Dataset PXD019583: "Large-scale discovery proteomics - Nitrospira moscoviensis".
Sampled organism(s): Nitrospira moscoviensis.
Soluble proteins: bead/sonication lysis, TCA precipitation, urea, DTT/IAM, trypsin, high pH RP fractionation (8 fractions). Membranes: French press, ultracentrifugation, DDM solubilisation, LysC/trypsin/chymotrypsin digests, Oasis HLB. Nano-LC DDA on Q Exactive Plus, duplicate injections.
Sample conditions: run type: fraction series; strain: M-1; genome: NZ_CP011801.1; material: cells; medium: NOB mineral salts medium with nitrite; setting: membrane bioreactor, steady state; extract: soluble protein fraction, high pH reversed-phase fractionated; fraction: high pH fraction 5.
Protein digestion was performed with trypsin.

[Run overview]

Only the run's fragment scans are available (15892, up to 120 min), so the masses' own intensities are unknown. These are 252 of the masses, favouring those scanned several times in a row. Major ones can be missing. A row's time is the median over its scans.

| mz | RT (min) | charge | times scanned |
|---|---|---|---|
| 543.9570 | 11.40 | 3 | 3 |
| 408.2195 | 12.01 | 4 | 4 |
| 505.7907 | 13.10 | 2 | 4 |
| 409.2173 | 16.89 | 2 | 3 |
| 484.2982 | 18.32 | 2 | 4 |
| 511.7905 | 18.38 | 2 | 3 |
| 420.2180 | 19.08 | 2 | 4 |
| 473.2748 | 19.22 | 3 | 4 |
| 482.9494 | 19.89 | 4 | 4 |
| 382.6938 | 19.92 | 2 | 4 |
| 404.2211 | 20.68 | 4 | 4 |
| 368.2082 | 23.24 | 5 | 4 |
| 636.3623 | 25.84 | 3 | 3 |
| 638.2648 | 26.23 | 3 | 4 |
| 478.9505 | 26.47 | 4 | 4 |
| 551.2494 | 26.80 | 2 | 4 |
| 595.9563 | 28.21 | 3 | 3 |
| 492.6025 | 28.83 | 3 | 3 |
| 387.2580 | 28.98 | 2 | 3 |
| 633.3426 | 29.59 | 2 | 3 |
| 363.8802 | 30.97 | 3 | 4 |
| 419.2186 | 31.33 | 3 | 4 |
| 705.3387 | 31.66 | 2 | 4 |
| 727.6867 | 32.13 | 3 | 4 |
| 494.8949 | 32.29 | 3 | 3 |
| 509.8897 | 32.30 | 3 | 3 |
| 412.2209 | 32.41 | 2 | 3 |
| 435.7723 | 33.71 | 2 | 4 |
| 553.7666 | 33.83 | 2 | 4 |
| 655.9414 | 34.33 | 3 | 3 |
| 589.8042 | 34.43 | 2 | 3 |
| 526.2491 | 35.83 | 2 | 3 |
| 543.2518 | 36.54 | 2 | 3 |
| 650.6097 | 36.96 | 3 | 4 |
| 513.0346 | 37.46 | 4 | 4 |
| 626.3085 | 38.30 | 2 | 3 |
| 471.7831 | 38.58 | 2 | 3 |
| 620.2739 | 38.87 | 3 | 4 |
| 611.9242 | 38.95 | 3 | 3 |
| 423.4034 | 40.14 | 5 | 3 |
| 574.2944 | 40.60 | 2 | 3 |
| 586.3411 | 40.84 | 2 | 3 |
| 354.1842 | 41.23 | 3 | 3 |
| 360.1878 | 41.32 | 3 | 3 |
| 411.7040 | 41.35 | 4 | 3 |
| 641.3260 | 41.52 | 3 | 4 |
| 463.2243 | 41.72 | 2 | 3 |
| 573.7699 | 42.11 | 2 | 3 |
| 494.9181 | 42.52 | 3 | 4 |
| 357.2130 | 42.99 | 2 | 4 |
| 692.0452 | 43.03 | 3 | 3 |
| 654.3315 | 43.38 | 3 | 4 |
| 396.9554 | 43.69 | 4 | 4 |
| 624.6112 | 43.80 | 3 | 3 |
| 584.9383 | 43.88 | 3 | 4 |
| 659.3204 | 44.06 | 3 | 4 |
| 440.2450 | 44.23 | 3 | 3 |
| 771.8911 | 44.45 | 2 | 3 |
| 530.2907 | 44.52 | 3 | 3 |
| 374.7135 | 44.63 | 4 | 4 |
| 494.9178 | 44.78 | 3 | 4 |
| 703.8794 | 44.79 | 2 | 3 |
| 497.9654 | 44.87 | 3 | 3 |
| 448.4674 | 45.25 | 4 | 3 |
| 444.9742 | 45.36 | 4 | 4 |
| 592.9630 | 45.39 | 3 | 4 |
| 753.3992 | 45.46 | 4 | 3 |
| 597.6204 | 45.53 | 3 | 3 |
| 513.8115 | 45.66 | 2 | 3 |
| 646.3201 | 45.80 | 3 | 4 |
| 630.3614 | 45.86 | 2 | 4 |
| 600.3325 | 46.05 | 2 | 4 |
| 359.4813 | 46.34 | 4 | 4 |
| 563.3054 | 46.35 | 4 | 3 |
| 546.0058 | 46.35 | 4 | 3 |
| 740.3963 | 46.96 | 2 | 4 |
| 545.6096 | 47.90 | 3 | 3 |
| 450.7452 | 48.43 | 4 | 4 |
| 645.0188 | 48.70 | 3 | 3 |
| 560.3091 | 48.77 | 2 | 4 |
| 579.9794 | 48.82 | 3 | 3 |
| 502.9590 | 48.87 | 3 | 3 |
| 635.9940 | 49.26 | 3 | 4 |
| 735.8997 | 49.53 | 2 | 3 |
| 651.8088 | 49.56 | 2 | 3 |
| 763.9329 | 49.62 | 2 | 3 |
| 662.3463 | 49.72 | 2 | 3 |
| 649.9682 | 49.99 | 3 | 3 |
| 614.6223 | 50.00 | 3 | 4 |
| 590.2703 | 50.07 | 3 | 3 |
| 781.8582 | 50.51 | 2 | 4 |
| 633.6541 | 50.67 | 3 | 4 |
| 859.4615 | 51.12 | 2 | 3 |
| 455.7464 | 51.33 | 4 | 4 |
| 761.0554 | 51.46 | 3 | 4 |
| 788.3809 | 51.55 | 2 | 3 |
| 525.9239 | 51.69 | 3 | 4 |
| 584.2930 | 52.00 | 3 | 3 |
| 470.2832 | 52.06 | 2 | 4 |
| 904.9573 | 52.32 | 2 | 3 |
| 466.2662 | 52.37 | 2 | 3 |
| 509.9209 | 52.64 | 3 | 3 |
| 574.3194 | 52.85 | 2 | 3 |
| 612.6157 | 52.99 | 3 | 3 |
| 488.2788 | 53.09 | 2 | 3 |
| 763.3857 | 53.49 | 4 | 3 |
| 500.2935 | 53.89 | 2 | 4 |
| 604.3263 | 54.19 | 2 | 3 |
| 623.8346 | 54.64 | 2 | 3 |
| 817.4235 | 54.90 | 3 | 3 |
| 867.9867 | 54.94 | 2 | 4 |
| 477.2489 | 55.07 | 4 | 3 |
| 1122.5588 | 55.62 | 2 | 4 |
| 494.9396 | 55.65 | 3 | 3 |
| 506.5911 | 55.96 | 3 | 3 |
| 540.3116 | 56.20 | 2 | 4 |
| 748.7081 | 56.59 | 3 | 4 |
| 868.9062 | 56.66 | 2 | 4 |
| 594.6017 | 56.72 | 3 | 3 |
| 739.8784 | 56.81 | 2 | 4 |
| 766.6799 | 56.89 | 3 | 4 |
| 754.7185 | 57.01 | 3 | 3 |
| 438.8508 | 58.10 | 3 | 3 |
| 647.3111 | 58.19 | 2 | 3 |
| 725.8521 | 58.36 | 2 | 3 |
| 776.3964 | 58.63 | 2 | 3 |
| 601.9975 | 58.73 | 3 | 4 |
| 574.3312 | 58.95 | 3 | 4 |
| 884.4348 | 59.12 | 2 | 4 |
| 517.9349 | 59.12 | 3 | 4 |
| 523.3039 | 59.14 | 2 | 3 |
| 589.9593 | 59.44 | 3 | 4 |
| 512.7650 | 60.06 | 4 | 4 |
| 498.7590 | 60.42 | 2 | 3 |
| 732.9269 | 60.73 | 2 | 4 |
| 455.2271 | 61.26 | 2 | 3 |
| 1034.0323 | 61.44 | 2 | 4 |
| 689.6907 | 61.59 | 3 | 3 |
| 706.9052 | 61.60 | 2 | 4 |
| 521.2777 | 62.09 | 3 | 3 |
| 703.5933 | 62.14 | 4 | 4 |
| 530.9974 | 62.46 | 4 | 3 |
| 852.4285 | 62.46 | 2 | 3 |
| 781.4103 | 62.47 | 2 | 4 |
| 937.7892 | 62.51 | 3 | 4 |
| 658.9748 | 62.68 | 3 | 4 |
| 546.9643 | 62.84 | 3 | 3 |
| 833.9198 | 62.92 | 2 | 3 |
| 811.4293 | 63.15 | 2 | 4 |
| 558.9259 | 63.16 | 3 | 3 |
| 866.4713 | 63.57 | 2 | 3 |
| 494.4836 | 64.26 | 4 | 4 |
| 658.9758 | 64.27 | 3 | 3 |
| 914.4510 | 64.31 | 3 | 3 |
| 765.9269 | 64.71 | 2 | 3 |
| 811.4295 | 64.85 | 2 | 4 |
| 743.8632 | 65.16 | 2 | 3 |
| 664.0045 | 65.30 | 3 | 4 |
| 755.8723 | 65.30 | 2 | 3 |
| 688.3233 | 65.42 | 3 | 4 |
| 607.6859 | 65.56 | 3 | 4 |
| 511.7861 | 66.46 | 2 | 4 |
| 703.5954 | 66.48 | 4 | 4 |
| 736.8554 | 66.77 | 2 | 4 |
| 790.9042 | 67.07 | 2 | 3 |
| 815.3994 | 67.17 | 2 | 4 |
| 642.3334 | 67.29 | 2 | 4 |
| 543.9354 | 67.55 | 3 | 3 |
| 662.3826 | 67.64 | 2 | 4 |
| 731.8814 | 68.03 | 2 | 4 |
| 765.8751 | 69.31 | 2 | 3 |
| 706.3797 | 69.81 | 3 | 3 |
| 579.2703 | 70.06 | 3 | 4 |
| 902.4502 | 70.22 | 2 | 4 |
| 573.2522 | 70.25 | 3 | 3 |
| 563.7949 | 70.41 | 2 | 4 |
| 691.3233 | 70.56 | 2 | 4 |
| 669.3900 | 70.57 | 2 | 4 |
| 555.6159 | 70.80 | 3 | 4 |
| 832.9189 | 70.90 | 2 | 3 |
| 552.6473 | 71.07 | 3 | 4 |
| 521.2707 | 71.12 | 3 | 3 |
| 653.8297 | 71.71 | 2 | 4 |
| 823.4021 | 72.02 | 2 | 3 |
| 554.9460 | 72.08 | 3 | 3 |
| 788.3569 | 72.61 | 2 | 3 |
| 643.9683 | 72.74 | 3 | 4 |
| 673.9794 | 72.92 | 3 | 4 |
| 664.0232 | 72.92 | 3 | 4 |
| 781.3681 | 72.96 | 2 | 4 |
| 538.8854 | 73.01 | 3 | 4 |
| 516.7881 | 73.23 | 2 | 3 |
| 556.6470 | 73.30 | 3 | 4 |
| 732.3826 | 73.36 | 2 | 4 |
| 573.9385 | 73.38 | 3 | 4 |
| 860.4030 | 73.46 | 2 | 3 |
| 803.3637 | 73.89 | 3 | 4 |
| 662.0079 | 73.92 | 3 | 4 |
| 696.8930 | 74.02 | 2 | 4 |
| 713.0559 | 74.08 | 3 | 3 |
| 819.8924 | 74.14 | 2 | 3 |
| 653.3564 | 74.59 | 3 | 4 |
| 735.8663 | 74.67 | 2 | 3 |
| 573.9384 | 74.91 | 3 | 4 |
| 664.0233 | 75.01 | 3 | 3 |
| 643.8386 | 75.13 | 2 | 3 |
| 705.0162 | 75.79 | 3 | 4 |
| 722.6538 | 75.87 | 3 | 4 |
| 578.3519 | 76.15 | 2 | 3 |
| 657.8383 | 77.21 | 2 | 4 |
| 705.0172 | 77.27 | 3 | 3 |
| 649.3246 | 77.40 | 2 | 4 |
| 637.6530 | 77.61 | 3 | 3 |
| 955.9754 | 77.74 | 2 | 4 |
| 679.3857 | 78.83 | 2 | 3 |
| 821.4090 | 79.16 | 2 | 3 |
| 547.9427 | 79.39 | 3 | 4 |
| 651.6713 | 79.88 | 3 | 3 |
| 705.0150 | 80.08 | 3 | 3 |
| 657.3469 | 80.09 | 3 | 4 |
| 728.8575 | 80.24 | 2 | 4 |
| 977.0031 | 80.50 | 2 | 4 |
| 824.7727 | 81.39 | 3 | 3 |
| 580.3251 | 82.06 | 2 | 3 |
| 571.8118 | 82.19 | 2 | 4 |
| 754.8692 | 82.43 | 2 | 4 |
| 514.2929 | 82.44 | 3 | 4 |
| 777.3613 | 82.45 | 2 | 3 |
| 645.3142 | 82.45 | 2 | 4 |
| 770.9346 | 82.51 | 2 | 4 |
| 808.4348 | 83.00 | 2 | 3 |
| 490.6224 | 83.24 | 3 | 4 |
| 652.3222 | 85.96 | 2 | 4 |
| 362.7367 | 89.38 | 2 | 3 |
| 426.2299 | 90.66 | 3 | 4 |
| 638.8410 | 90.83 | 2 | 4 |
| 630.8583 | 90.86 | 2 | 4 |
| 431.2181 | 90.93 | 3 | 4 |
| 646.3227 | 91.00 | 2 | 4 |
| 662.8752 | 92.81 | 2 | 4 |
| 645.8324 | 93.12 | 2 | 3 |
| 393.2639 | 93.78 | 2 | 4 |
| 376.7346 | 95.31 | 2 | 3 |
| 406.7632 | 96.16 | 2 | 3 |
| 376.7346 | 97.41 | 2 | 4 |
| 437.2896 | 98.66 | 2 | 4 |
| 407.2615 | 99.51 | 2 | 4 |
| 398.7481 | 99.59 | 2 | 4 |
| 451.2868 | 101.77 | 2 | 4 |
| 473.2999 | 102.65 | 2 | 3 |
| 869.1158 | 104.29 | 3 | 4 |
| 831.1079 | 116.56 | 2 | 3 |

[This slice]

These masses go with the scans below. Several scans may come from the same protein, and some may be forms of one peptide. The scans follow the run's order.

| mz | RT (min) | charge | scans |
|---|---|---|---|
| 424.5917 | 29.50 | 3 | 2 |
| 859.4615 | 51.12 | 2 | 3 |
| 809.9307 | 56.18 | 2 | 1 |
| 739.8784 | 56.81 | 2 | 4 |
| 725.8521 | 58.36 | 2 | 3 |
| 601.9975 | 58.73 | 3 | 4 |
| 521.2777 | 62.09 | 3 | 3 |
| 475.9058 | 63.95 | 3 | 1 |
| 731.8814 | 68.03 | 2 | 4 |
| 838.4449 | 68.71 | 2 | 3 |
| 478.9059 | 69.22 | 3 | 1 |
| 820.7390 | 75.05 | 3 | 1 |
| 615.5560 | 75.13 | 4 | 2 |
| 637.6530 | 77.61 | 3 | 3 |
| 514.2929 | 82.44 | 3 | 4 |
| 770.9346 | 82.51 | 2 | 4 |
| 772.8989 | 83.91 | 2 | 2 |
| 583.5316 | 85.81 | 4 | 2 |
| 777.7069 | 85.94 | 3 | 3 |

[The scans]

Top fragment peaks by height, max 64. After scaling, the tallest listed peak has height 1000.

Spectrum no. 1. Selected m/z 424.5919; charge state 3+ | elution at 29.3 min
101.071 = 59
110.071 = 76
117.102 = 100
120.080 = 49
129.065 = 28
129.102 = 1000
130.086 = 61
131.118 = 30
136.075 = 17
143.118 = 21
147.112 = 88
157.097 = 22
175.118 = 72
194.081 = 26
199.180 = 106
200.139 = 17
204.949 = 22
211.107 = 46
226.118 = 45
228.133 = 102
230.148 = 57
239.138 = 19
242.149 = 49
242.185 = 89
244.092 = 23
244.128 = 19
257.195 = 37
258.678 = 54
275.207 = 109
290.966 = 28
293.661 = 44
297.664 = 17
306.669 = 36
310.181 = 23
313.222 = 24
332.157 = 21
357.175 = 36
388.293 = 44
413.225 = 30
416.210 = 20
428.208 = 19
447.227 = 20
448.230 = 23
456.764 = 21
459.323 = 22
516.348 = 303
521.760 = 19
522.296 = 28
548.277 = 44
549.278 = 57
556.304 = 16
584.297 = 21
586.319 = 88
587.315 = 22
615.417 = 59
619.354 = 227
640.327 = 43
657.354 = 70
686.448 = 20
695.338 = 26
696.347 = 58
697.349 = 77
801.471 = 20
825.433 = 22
Assignments: 147.112 is y1 +K; 275.207 is y2 +K; 388.293 is y3 +L; 459.323 is y4 +A; 516.348 is y5 +G; 258.678 is y5++; 615.417 is y6 +V; 686.448 is y7 +A; 801.471 is y8 +D; 230.148 is b2 +TK; 586.319 is b5 +IQD; 293.661 is b5++; 657.354 is b6 +A; 129.102 is y1-H2O; 130.086 is y1-NH3; 257.195 is y2-H2O; 456.764 is y9-NH3++; 640.327 is b6-NH3; 228.133 is int(AVG); 242.149 is int(GAL); 313.222 is int(ALK); 357.175 is int(IQD); 101.071 is Q immonium
Proposed peptides:
1. TKIQDAVGALKK (confidence 0.99)

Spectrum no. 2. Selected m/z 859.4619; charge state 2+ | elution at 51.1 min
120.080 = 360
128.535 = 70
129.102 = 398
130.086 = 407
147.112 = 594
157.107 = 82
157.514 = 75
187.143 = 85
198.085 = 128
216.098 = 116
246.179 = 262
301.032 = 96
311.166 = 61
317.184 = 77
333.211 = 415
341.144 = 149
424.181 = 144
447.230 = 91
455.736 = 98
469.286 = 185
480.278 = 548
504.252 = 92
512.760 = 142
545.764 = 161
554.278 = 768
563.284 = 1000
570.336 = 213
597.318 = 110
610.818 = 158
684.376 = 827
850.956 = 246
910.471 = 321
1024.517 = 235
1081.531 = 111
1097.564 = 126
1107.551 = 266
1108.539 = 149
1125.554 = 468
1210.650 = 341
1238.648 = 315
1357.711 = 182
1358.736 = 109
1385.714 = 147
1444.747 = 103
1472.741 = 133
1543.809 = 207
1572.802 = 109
Assignments: 147.112 is y1 +K; 246.179 is y2 +V; 333.211 is y3 +S; 480.278 is y4 +F; 469.286 is b4; 570.336 is b5 +T; 684.376 is b6 +N; 910.471 is b8 +PE; 455.736 is b8++; 1024.517 is b9 +N; 512.760 is b9++; 1125.554 is b10 +T; 563.284 is b10++; 1238.648 is b11 +I; 1385.714 is b12 +F; 1472.741 is b13 +S; 129.102 is y1-H2O; 130.086 is y1-NH3; 1543.809 is y14-H2O; 447.230 is b8-NH3++; 504.252 is b9-NH3++; 1107.551 is b10-H2O; 1108.539 is b10-NH3; 554.278 is b10-H2O++; 610.818 is b11-H2O++; 1097.564 is a10; 1210.650 is a11; 1357.711 is a12; 1444.747 is a13; 850.956 is prec-NH3++; 198.085 is int(TN-H2O); 216.098 is int(TN); 341.144 is int(NPE); 120.080 is F immonium
Proposed peptides:
1. RQAITNPENTIFSVK (confidence 0.99)

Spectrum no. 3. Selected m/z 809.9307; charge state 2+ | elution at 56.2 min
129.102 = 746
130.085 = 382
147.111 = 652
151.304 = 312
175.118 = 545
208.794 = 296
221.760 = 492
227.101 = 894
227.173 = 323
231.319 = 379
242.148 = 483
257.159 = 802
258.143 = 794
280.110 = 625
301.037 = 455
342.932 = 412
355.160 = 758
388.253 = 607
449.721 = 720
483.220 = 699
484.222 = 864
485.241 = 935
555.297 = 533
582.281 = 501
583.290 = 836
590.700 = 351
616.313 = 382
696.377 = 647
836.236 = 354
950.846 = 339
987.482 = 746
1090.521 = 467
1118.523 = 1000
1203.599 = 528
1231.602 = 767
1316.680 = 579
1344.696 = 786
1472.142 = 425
Assignments: 147.111 is y1 +K; 388.253 is y3 +LQ; 987.482 is b9; 1118.523 is b10 +M; 1231.602 is b11 +I; 616.313 is b11++; 1344.696 is b12 +L; 129.102 is y1-H2O; 130.085 is y1-NH3; 257.159 is y2-H2O; 258.143 is y2-NH3; 583.290 is b5-H2O; 449.721 is b8-H2O++; 485.241 is b9-H2O++; 1090.521 is a10
Proposed peptides:
1. RYSPPEVSAMILQK (confidence 0.90)

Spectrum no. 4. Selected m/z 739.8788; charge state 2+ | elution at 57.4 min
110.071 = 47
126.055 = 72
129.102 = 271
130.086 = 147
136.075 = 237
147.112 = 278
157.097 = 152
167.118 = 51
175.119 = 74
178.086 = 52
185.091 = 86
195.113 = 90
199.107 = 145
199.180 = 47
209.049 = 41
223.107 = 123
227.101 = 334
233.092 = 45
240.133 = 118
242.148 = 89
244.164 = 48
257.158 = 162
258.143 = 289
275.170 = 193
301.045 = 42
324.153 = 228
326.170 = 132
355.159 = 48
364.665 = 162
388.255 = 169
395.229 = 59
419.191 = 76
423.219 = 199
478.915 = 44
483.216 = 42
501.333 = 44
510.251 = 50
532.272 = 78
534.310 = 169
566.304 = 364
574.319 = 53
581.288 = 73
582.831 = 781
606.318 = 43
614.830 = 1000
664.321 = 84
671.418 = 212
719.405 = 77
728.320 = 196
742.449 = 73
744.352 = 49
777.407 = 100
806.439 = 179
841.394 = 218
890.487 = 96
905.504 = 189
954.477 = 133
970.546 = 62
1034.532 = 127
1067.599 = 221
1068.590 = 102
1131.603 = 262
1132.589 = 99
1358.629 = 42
Assignments: 147.112 is y1 +K; 275.170 is y2 +Q; 388.255 is y3 +L; 501.333 is y4 +I; 719.405 is y6 +AM(ox); 806.439 is y7 +S; 905.504 is y8 +V; 1131.603 is y10 +PE; 566.304 is y10++; 614.830 is y11++ +P; 129.102 is y1-H2O; 130.086 is y1-NH3; 257.158 is y2-H2O; 258.143 is y2-NH3; 970.546 is y9-CH4SO; 1067.599 is y10-CH4SO; 582.831 is y11-CH4SO++; 606.318 is y11-NH3++; 233.092 is b2-H2O; 223.107 is a2; 324.153 is int(PPE); 326.170 is int(PEV); 419.191 is int(SAM(ox)I); 423.219 is int(PPEV); 510.251 is int(PPEVS); 581.288 is int(PPEVSA); 136.075 is Y immonium
Proposed peptides:
1. YSPPEVSAM(ox)ILQK (confidence 0.99)

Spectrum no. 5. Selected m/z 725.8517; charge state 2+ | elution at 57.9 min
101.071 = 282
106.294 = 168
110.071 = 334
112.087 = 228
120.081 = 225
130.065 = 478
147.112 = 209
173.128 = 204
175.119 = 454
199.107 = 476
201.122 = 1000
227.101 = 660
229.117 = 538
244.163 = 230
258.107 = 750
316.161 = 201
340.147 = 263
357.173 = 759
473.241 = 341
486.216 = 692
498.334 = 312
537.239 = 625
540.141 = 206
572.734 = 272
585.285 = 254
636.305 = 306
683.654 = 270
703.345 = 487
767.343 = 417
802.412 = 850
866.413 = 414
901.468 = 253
Assignments: 175.119 is y1 +R; 537.239 is y5; 636.305 is y6 +V; 767.343 is y7 +M; 866.413 is y8 +V; 229.117 is b2 +DI; 357.173 is b3 +Q; 486.216 is b4 +E; 585.285 is b5 +V; 473.241 is y5-CH4SO; 703.345 is y7-CH4SO; 802.412 is y8-CH4SO; 340.147 is b3-NH3; 201.122 is a2; 258.107 is int(QE); 101.071 is Q immonium; 112.087 is R-NH3 immonium
Proposed peptides:
1. DIQEVVMVGGM(ox)TR (confidence 0.99)

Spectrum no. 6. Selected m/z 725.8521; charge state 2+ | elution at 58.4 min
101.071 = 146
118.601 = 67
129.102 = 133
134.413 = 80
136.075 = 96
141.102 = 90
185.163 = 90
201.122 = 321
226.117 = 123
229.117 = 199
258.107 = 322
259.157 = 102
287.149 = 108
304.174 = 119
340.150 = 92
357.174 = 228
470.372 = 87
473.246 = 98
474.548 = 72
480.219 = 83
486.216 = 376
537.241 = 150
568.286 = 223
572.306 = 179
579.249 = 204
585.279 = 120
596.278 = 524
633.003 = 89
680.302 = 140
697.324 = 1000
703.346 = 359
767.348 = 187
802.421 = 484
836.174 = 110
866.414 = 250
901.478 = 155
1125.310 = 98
The same precursor as scan 5 and at about the same time. Recurring here: scan 5's b2, b3, b4, b5, y5, y7 and y8.
Assignments: 480.219 is y4; 537.241 is y5 +G; 767.348 is y7 +MV; 866.414 is y8 +V; 229.117 is b2 +DI; 357.174 is b3 +Q; 486.216 is b4 +E; 585.279 is b5 +V; 473.246 is y5-CH4SO; 703.346 is y7-CH4SO; 802.421 is y8-CH4SO; 340.150 is b3-NH3; 201.122 is a2; 101.071 is Q immonium
Proposed peptides:
1. DIQEVVMVGGM(ox)TR (confidence 0.99)

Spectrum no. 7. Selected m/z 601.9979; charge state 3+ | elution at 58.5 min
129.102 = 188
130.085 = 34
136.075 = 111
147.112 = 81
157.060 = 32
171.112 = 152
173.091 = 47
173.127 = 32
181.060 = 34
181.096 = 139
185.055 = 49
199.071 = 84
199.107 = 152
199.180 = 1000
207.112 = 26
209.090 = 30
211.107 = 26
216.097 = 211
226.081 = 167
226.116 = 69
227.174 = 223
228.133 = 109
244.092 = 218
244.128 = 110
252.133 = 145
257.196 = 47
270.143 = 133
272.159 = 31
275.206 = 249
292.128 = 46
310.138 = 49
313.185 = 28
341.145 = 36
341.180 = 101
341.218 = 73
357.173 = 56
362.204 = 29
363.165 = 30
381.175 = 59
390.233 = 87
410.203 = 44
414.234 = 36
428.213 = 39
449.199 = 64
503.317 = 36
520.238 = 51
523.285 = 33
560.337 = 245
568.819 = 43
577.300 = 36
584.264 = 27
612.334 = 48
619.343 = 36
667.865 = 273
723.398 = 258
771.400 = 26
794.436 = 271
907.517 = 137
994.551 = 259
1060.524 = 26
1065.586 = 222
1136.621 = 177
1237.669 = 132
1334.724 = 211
Assignments: 147.112 is y1 +K; 275.206 is y2 +K; 390.233 is y3 +D; 503.317 is y4 +L; 560.337 is y5 +G; 723.398 is y6 +Y; 362.204 is y6++; 794.436 is y7 +A; 907.517 is y8 +L; 994.551 is y9 +S; 1065.586 is y10 +A; 1136.621 is y11 +A; 568.819 is y11++; 1237.669 is y12 +T; 619.343 is y12++; 1334.724 is y13 +P; 667.865 is y13++; 227.174 is b2 +II; 341.218 is b3 +N; 129.102 is y1-H2O; 130.085 is y1-NH3; 257.196 is y2-H2O; 272.159 is y5-NH3++; 199.180 is a2; 171.112 is int(GL); 173.091 is int(TA); 181.096 is int(PT-H2O); 199.107 is int(PT); 216.097 is int(NE-CO); 226.081 is int(NE-H2O); 228.133 is int(IN); 244.092 is int(NE); 244.128 is int(DK); 252.133 is int(PTA-H2O); 270.143 is int(PTA); 292.128 is int(AYG); 341.145 is int(NEP); 341.180 is int(PTAA); 357.173 is int(INE); 414.234 is int(GLDK); 428.213 is int(PTAAS); 449.199 is int(YGLD); 136.075 is Y immonium
Proposed peptides:
1. IINEPTAASLAYGLDKK (confidence 0.99)

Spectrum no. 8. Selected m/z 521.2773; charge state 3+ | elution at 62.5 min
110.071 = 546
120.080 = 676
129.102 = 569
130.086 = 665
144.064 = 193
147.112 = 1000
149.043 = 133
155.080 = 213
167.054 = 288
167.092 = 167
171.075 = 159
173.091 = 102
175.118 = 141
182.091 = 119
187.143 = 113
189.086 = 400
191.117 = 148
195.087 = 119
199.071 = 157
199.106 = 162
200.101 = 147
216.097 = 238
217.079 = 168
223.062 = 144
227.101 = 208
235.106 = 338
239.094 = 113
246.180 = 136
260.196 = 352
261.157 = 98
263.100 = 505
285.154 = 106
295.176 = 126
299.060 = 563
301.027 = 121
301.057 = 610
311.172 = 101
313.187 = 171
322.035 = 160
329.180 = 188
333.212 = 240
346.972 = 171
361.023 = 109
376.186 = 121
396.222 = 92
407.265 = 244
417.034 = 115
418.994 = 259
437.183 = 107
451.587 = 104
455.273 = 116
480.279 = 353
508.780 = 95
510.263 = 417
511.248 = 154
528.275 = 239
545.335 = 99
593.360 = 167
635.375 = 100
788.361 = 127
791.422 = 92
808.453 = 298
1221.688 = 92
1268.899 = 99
Relative to scan 2, this peptide measures about 156.10 Da lighter. Shared peaks include scan 2's y1, y2, y3 and y4. Moved by the same mass: scan 2's b4 to 313.187 (b3 here), b6 to 528.275 (b5 here).
Assignments: 147.112 is y1 +K; 246.180 is y2 +V; 333.212 is y3 +S; 480.279 is y4 +F; 593.360 is y5 +I; 808.453 is y7 +NT; 200.101 is b2 +QA; 313.187 is b3 +I; 528.275 is b5 +TN; 129.102 is y1-H2O; 130.086 is y1-NH3; 791.422 is y7-NH3; 182.091 is b2-H2O; 295.176 is b3-H2O; 396.222 is b4-H2O; 510.263 is b5-H2O; 511.248 is b5-NH3; 311.172 is int(ITN-H2O); 329.180 is int(ITN); 120.080 is F immonium
Proposed peptides:
1. QAITNPENTIFSVK (confidence 0.99)

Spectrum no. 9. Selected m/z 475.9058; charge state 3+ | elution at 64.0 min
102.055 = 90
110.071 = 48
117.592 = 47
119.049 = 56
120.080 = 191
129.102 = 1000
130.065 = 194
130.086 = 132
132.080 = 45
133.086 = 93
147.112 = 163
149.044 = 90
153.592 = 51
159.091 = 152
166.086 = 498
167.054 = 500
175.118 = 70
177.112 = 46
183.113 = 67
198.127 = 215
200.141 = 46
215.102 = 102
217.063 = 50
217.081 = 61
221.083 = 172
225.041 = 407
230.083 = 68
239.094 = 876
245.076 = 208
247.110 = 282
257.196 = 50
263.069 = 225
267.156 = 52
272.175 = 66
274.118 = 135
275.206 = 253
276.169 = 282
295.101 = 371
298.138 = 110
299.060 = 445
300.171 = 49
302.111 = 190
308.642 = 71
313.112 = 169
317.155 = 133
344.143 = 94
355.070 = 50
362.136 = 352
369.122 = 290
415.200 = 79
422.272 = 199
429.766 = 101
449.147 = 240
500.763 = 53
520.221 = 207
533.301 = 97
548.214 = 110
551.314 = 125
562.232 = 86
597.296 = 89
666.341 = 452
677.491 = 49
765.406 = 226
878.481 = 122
Assignments: 147.112 is y1 +K; 275.206 is y2 +K; 422.272 is y3 +F; 551.314 is y4 +E; 666.341 is y5 +D; 765.406 is y6 +V; 878.481 is y7 +L; 247.110 is b2 +VM(ox); 362.136 is b3 +D; 548.214 is b4 +W; 129.102 is y1-H2O; 130.086 is y1-NH3; 257.196 is y2-H2O; 533.301 is y4-H2O; 267.156 is y4-H2O++; 183.113 is b2-CH4SO; 298.138 is b3-CH4SO; 597.296 is b5-CH4SO; 520.221 is a4; 344.143 is int(VDE); 449.147 is int(M(ox)DW); 562.232 is int(M(ox)DWL); 102.055 is E immonium; 120.080 is F immonium; 159.091 is W immonium
Proposed peptides:
1. VM(ox)DWLVDEFKK (confidence 0.99)

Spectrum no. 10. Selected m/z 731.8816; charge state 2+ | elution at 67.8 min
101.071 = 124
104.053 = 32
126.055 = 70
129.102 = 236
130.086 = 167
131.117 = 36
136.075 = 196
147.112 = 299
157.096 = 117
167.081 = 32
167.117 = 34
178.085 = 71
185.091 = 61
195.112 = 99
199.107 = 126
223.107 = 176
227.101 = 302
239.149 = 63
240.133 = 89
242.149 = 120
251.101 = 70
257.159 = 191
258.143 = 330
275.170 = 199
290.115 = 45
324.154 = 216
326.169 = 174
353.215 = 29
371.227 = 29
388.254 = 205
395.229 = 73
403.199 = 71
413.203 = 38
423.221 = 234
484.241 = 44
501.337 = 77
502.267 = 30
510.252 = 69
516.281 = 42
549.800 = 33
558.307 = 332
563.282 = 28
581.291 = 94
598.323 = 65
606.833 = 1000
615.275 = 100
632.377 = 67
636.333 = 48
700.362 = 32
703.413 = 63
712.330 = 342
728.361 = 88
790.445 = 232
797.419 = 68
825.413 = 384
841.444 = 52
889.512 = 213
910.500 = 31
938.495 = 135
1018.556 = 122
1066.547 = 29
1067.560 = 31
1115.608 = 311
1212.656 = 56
Against scan 4, this peptide measures about 15.99 Da lighter. The peaks in common include that scan's y1, y2, y3 and y4. Shifted by that mass, divided by the ion's charge: scan 4's y6 to 703.413, y7 to 790.445, y8 to 889.512, y10 to 1115.608, y10++ to 558.307.
Assignments: 147.112 is y1 +K; 275.170 is y2 +Q; 388.254 is y3 +L; 501.337 is y4 +I; 632.377 is y5 +M; 703.413 is y6 +A; 790.445 is y7 +S; 889.512 is y8 +V; 1018.556 is y9 +E; 1115.608 is y10 +P; 558.307 is y10++; 1212.656 is y11 +P; 606.833 is y11++; 251.101 is b2 +YS; 129.102 is y1-H2O; 130.086 is y1-NH3; 257.159 is y2-H2O; 258.143 is y2-NH3; 371.227 is y3-NH3; 598.323 is y11-NH3++; 223.107 is a2; 157.096 is int(SP-CO); 167.081 is int(SP-H2O); 167.117 is int(PP-CO); 185.091 is int(SP); 195.112 is int(PP); 199.107 is int(PE-CO); 227.101 is int(PE); 242.149 is int(LQ); 290.115 is int(SAM); 324.154 is int(PPE); 326.169 is int(PEV); 403.199 is int(SAMI); 413.203 is int(PEVS); 423.221 is int(PPEV); 484.241 is int(PEVSA); 510.252 is int(PPEVS); 581.291 is int(PPEVSA); 615.275 is int(PEVSAM); 101.071 is Q immonium; 104.053 is M immonium; 136.075 is Y immonium
Proposed peptides:
1. YSPPEVSAMILQK (confidence 0.99)

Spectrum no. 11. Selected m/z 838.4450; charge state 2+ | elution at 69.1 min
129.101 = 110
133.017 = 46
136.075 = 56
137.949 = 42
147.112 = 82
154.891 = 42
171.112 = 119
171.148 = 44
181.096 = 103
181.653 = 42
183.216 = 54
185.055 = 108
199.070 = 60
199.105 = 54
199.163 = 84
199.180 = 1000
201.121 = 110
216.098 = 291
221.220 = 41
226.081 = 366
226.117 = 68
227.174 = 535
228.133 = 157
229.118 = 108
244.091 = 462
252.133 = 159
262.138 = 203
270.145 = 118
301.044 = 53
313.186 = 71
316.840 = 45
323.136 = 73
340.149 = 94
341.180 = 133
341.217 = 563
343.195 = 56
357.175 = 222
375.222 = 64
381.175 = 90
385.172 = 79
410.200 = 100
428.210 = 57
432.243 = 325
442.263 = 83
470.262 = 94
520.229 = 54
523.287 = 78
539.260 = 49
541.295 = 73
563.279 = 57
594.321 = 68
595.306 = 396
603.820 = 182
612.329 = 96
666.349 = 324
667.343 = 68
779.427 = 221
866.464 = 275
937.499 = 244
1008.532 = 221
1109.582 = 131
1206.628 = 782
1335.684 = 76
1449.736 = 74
Against scan 7, this peptide measures about 128.10 Da lighter. The peaks in common include scan 7's b2, b3 and y1. Shifted by that mass: that scan's y3 to 262.138 (y2 here), y4 to 375.222 (y3 here), y5 to 432.243 (y4 here), y6 to 595.306 (y5 here), y7 to 666.349 (y6 here).
Assignments: 147.112 is y1 +K; 262.138 is y2 +D; 375.222 is y3 +L; 432.243 is y4 +G; 595.306 is y5 +Y; 666.349 is y6 +A; 779.427 is y7 +L; 866.464 is y8 +S; 937.499 is y9 +A; 1008.532 is y10 +A; 1109.582 is y11 +T; 1206.628 is y12 +P; 603.820 is y12++; 1335.684 is y13 +E; 1449.736 is y14 +N; 227.174 is b2 +II; 341.217 is b3 +N; 470.262 is b4 +E; 129.101 is y1-H2O; 199.180 is a2; 442.263 is a4; 171.112 is int(GL); 181.096 is int(PT-H2O); 199.105 is int(PT); 201.121 is int(SL); 216.098 is int(NE-CO); 226.081 is int(NE-H2O); 228.133 is int(IN); 229.118 is int(LD); 244.091 is int(NE); 252.133 is int(PTA-H2O); 270.145 is int(PTA); 341.180 is int(PTAA); 343.195 is int(AASL); 357.175 is int(INE); 428.210 is int(PTAAS); 541.295 is int(PTAASL); 136.075 is Y immonium
Proposed peptides:
1. IINEPTAASLAYGLDK (confidence 0.99)

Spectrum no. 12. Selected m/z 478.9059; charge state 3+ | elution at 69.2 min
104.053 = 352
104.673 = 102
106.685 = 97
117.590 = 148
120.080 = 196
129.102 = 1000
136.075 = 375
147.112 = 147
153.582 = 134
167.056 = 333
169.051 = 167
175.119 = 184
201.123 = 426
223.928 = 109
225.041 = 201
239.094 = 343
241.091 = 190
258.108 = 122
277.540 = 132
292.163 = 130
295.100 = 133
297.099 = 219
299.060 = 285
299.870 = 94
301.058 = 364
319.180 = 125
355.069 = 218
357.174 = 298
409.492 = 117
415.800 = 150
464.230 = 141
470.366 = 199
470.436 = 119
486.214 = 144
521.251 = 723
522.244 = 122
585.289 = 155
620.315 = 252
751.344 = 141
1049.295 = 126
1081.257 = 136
Relative to scan 5, the neutral mass is about 15.99 Da lighter. Recurring here: that scan's b3, b4, b5 and y1. Shifted by that mass: scan 5's y5 to 521.251, y6 to 620.315.
Assignments: 175.119 is y1 +R; 464.230 is y4 +GMT; 521.251 is y5 +G; 620.315 is y6 +V; 357.174 is b3 +DIQ; 486.214 is b4 +E; 585.289 is b5 +V; 201.123 is a2; 104.053 is M immonium
Proposed peptides:
1. DIQEVVMVGGMTR (confidence 0.99)

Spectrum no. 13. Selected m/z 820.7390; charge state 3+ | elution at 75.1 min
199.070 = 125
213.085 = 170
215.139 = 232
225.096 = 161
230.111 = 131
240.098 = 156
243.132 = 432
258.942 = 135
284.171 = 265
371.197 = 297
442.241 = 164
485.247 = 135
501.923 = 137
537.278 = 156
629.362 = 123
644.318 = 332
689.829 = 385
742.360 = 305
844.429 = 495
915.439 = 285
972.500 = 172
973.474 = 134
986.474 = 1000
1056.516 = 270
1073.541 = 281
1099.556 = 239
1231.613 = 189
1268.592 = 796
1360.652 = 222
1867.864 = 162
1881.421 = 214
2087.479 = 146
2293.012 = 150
Assignments: 284.171 is y2 +HK; 371.197 is y3 +S; 442.241 is y4 +A; 644.318 is y6 +MA; 844.429 is y8 +SL; 972.500 is y9 +Q; 1073.541 is y10 +T; 537.278 is y10++; 1231.613 is y12 +SA; 1360.652 is y13 +E; 915.439 is b9; 986.474 is b10 +A; 1099.556 is b11 +I; 1056.516 is y10-NH3; 215.139 is int(LE-CO); 225.096 is int(SH); 230.111 is int(TQ); 243.132 is int(LE)
Proposed peptides:
1. KALEGTDAEAIESATQSLMAASHK selected as M+1 (confidence 0.90)

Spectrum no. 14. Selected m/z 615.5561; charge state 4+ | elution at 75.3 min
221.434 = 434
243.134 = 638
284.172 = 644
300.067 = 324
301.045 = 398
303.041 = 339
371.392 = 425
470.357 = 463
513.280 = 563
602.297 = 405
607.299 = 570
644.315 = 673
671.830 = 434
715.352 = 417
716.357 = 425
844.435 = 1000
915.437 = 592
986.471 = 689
Assignments: 284.172 is y2 +HK; 513.280 is y5 +AAS; 644.315 is y6 +M; 844.435 is y8 +SL; 715.352 is b7; 915.437 is b9 +AE; 986.471 is b10 +A; 607.299 is y12-H2O++; 671.830 is y13-H2O++; 243.134 is int(LE)
Proposed peptides:
1. KALEGTDAEAIESATQSLMAASHK (confidence 0.90)

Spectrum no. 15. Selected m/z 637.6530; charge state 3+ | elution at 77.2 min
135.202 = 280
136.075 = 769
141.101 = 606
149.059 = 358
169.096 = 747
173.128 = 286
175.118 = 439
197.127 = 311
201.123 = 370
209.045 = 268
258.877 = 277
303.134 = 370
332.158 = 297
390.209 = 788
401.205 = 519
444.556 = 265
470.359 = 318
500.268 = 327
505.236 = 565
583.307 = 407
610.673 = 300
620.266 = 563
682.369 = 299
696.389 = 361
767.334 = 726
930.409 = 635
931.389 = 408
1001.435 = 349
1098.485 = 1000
Assignments: 175.118 is y1 +R; 390.209 is y3 +SQ; 505.236 is y4 +D; 620.266 is y5 +D; 767.334 is y6 +F; 930.409 is y7 +Y; 1001.435 is y8 +A; 1098.485 is y9 +P; 201.123 is b2 +VT; 401.205 is b4 +EA; 500.268 is b5 +V; 696.389 is b7-H2O; 173.128 is a2; 141.101 is int(PA-CO); 169.096 is int(PA); 197.127 is int(VP); 332.158 is int(PAY); 136.075 is Y immonium
Proposed peptides:
1. VTEAVITVPAYFDDSQR (confidence 0.99)

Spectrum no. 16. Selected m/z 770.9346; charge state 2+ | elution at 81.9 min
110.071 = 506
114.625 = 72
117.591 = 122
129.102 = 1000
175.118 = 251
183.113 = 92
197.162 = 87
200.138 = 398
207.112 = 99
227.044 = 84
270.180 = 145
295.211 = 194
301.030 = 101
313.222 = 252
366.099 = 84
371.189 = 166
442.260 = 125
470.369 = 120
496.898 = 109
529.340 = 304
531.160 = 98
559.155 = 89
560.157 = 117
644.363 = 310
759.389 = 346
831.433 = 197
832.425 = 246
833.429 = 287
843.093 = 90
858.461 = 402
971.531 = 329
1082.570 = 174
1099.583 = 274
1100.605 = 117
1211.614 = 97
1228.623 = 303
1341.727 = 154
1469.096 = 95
Assignments: 175.118 is y1 +R; 529.340 is y4 +LIQ; 644.363 is y5 +D; 759.389 is y6 +D; 858.461 is y7 +V; 971.531 is y8 +L; 1099.583 is y9 +Q; 1228.623 is y10 +E; 1341.727 is y11 +L; 200.138 is b2 +AK; 313.222 is b3 +L; 442.260 is b4 +E; 371.189 is y6-H2O++; 1082.570 is y9-NH3; 1211.614 is y10-NH3; 183.113 is b2-NH3; 295.211 is b3-H2O
Proposed peptides:
1. AKLEQLVDDLIQR (confidence 0.99)

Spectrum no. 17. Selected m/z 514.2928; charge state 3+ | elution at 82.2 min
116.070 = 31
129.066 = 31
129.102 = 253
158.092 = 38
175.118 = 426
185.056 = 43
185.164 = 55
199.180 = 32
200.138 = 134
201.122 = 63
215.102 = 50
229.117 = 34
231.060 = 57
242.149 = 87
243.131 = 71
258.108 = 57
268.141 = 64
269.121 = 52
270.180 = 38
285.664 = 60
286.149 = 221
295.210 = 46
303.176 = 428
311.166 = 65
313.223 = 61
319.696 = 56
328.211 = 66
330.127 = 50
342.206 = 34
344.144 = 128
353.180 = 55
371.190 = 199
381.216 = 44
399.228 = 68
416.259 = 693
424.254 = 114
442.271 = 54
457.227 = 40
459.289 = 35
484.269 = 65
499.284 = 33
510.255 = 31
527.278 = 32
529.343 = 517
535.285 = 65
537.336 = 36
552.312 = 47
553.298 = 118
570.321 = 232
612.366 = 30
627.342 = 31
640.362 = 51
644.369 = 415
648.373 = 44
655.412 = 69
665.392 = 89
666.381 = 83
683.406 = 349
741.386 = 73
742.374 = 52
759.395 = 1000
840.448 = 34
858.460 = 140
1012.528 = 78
Same neutral mass as scan 16, at another charge and at about the same time. Recurring here: that scan's b2, b3, y1, y4, y5, y6 and y7.
Assignments: 175.118 is y1 +R; 303.176 is y2 +Q; 416.259 is y3 +I; 529.343 is y4 +L; 644.369 is y5 +D; 759.395 is y6 +D; 858.460 is y7 +V; 200.138 is b2 +AK; 313.223 is b3 +L; 570.321 is b5 +EQ; 285.664 is b5++; 683.406 is b6 +L; 342.206 is b6++; 1012.528 is b9 +VDD; 158.092 is y1-NH3; 286.149 is y2-NH3; 627.342 is y5-NH3; 741.386 is y6-H2O; 742.374 is y6-NH3; 840.448 is y7-H2O; 295.210 is b3-H2O; 424.254 is b4-H2O; 552.312 is b5-H2O; 553.298 is b5-NH3; 665.392 is b6-H2O; 666.381 is b6-NH3; 655.412 is a6; 201.122 is int(DL-CO); 215.102 is int(VD); 229.117 is int(DL); 231.060 is int(DD); 242.149 is int(QL); 243.131 is int(LE); 258.108 is int(EQ); 330.127 is int(VDD); 344.144 is int(DDL); 353.180 is int(LEQ-H2O); 371.190 is int(LEQ); 457.227 is int(DDLI); 499.284 is int(KLEQ)
Proposed peptides:
1. AKLEQLVDDLIQR (confidence 0.98)

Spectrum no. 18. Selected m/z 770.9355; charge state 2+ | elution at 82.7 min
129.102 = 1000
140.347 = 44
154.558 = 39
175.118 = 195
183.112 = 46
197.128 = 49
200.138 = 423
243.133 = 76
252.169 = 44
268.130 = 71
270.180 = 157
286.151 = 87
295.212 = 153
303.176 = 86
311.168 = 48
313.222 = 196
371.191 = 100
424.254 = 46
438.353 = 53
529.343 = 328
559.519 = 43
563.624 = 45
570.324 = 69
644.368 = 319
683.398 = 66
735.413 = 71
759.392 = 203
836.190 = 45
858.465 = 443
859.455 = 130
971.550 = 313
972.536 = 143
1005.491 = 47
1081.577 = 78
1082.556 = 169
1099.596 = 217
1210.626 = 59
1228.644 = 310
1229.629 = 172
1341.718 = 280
The same neutral mass as scan 17, in a different charge state and at about the same time. The peaks in common include scan 17's b5, b6, y1, y2, y4, y5, y6 and y7.
Assignments: 175.118 is y1 +R; 303.176 is y2 +Q; 529.343 is y4 +LI; 644.368 is y5 +D; 759.392 is y6 +D; 858.465 is y7 +V; 971.550 is y8 +L; 1099.596 is y9 +Q; 1228.644 is y10 +E; 1341.718 is y11 +L; 735.413 is y12++ +K; 200.138 is b2 +AK; 313.222 is b3 +L; 570.324 is b5 +EQ; 683.398 is b6 +L; 286.151 is y2-NH3; 371.191 is y6-H2O++; 1210.626 is y10-H2O; 183.112 is b2-NH3; 295.212 is b3-H2O; 424.254 is b4-H2O; 243.133 is int(LE)
Proposed peptides:
1. AKLEQLVDDLIQR (confidence 0.99)

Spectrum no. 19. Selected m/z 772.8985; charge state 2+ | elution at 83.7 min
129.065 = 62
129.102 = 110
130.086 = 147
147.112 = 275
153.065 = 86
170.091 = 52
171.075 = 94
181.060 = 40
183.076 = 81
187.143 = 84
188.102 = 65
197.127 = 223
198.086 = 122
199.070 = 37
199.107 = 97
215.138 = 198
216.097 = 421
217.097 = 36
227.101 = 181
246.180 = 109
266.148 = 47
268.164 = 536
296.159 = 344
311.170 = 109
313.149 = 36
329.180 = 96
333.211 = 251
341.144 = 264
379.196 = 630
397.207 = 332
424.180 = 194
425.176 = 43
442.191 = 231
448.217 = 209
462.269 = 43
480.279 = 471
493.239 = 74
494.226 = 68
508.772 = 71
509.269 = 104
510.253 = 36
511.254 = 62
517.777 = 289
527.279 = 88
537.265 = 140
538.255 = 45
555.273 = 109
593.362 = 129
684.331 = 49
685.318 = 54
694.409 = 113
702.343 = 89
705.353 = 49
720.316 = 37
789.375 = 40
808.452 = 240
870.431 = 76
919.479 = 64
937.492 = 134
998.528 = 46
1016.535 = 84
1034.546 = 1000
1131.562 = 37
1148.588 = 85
Compared with scan 8, the neutral mass is about 17.03 Da lighter. The peaks in common include that scan's y1, y2, y3, y4, y5 and y7. Moved by the same mass: scan 8's b2 to 183.076, b3 to 296.159.
Assignments: 147.112 is y1 +K; 246.180 is y2 +V; 333.211 is y3 +S; 480.279 is y4 +F; 593.362 is y5 +I; 694.409 is y6 +T; 808.452 is y7 +N; 937.492 is y8 +E; 1034.546 is y9 +P; 517.777 is y9++; 1148.588 is y10 +N; 183.076 is b2 +(pyro)-QA; 296.159 is b3 +I; 397.207 is b4 +T; 129.102 is y1-H2O; 130.086 is y1-NH3; 462.269 is y4-H2O; 919.479 is y8-H2O; 1016.535 is y9-H2O; 508.772 is y9-H2O++; 509.269 is y9-NH3++; 1131.562 is y10-NH3; 379.196 is b4-H2O; 493.239 is b5-H2O; 494.226 is b5-NH3; 720.316 is b7-NH3; 268.164 is a3; 187.143 is int(IT-CO); 188.102 is int(TN-CO); 197.127 is int(IT-H2O); 198.086 is int(TN-H2O); 199.107 is int(PE-CO); 215.138 is int(IT); 216.097 is int(TN); 227.101 is int(PE); 311.170 is int(ITN-H2O); 313.149 is int(TNP); 329.180 is int(ITN); 341.144 is int(NPE); 442.191 is int(TNPE); 555.273 is int(PENTI); 702.343 is int(PENTIF)
Proposed peptides:
1. (pyro)-QAITNPENTIFSVK (confidence 0.99)

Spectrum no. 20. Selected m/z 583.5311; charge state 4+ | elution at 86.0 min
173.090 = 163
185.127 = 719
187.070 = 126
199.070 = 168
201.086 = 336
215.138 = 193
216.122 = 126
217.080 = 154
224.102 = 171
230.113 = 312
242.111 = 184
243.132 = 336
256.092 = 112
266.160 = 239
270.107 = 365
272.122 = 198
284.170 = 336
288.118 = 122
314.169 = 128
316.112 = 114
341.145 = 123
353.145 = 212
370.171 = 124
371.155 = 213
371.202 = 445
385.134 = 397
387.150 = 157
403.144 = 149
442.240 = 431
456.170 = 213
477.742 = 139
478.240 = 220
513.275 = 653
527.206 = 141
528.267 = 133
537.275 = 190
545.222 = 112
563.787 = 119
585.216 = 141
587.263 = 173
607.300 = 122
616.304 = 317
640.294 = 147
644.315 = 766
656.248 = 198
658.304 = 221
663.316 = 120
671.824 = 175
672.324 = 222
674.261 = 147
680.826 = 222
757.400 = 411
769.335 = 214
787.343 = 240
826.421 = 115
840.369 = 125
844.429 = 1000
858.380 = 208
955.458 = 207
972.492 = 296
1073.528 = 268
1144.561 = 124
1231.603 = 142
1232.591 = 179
Against scan 14, this peptide measures about 128.10 Da lighter. Recurring here: that scan's y2, y5, y6 and y8. Shifted by that mass: scan 14's b7 to 587.263 (b6 here), b9 to 787.343 (b8 here), b10 to 858.380 (b9 here).
Assignments: 284.170 is y2 +HK; 371.202 is y3 +S; 442.240 is y4 +A; 513.275 is y5 +A; 644.315 is y6 +M; 757.400 is y7 +L; 844.429 is y8 +S; 972.492 is y9 +Q; 1073.528 is y10 +T; 537.275 is y10++; 1231.603 is y12 +SA; 616.304 is y12++; 680.826 is y13++ +E; 185.127 is b2 +AL; 314.169 is b3 +E; 587.263 is b6 +GTD; 658.304 is b7 +A; 787.343 is b8 +E; 858.380 is b9 +A; 266.160 is y2-H2O; 826.421 is y8-H2O; 955.458 is y9-NH3; 477.742 is y9-H2O++; 528.267 is y10-H2O++; 563.787 is y11-H2O++; 607.300 is y12-H2O++; 671.824 is y13-H2O++; 640.294 is b7-H2O; 769.335 is b8-H2O; 840.369 is b9-H2O; 173.090 is int(AT); 187.070 is int(EG); 199.070 is int(TD-H2O); 201.086 is int(AE); 215.138 is int(LE-CO); 217.080 is int(TD); 230.113 is int(TQ); 243.132 is int(LE); 270.107 is int(EGT-H2O); 272.122 is int(AEA); 288.118 is int(EGT); 316.112 is int(DAE); 387.150 is int(DAEA); 403.144 is int(EGTD); 672.324 is y13-H2O++ 13C
Proposed peptides:
1. ALEGTDAEAIESATQSLMAASHK (confidence 0.99)

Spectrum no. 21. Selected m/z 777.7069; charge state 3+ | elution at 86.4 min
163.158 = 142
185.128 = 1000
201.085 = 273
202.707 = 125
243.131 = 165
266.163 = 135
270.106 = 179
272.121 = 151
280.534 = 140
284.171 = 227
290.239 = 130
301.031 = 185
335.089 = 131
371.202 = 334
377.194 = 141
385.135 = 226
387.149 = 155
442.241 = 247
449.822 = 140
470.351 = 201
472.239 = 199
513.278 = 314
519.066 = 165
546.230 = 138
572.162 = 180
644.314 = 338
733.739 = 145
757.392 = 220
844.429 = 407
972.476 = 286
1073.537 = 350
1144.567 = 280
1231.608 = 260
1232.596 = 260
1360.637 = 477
Same neutral mass as scan 20, in a different charge state and at about the same time. Recurring here: scan 20's y4, y5, y6, y7, y8, y9, y10 and y12.
Assignments: 284.171 is y2 +HK; 371.202 is y3 +S; 442.241 is y4 +A; 513.278 is y5 +A; 644.314 is y6 +M; 757.392 is y7 +L; 844.429 is y8 +S; 972.476 is y9 +Q; 1073.537 is y10 +T; 1144.567 is y11 +A; 1231.608 is y12 +S; 1360.637 is y13 +E; 185.128 is b2 +AL; 472.239 is b5 +EGT; 201.085 is int(AE); 243.131 is int(LE); 272.121 is int(AEA); 387.149 is int(DAEA)
Proposed peptides:
1. ALEGTDAEAIESATQSLMAASHK (confidence 0.99)

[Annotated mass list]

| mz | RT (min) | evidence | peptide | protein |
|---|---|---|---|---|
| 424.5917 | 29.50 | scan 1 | TKIQDAVGALKK | dnaK |
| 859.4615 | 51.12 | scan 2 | RQAITNPENTIFSVK | dnaK |
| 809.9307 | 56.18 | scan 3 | RYSPPEVSAMILQK | dnaK |
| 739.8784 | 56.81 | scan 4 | YSPPEVSAM(ox)ILQK | dnaK |
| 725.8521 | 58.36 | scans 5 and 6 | DIQEVVMVGGM(ox)TR | dnaK |
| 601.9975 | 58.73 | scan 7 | IINEPTAASLAYGLDKK | dnaK |
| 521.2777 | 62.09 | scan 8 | QAITNPENTIFSVK | dnaK |
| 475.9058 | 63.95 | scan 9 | VM(ox)DWLVDEFKK | dnaK |
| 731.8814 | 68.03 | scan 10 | YSPPEVSAMILQK | dnaK |
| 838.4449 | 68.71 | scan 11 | IINEPTAASLAYGLDK | dnaK |
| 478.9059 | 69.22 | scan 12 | DIQEVVMVGGMTR | dnaK |
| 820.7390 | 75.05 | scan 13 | KALEGTDAEAIESATQSLMAASHK selected as M+1 | dnaK |
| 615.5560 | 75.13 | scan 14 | KALEGTDAEAIESATQSLMAASHK | dnaK |
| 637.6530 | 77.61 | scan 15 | VTEAVITVPAYFDDSQR | dnaK |
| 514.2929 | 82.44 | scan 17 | AKLEQLVDDLIQR | dnaK |
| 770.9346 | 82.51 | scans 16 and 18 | AKLEQLVDDLIQR | dnaK |
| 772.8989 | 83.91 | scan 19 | (pyro)-QAITNPENTIFSVK | dnaK |
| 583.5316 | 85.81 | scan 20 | ALEGTDAEAIESATQSLMAASHK | dnaK |
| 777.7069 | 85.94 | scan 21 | ALEGTDAEAIESATQSLMAASHK | dnaK |

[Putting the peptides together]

- Scans 1, 2, 3, 4, 5, 6, 7, 8, 9, 10, 11, 12, 13, 14, 15, 16, 17, 18, 19, 20 and 21: 13 peptides of Chaperone protein DnaK (dnaK, A0A0K2GDF1). These scans cover residues 56-70, 109-122, 135-151, 168-184, 231-241, 298-310, 328-340 and 558-592 of its 639 residues.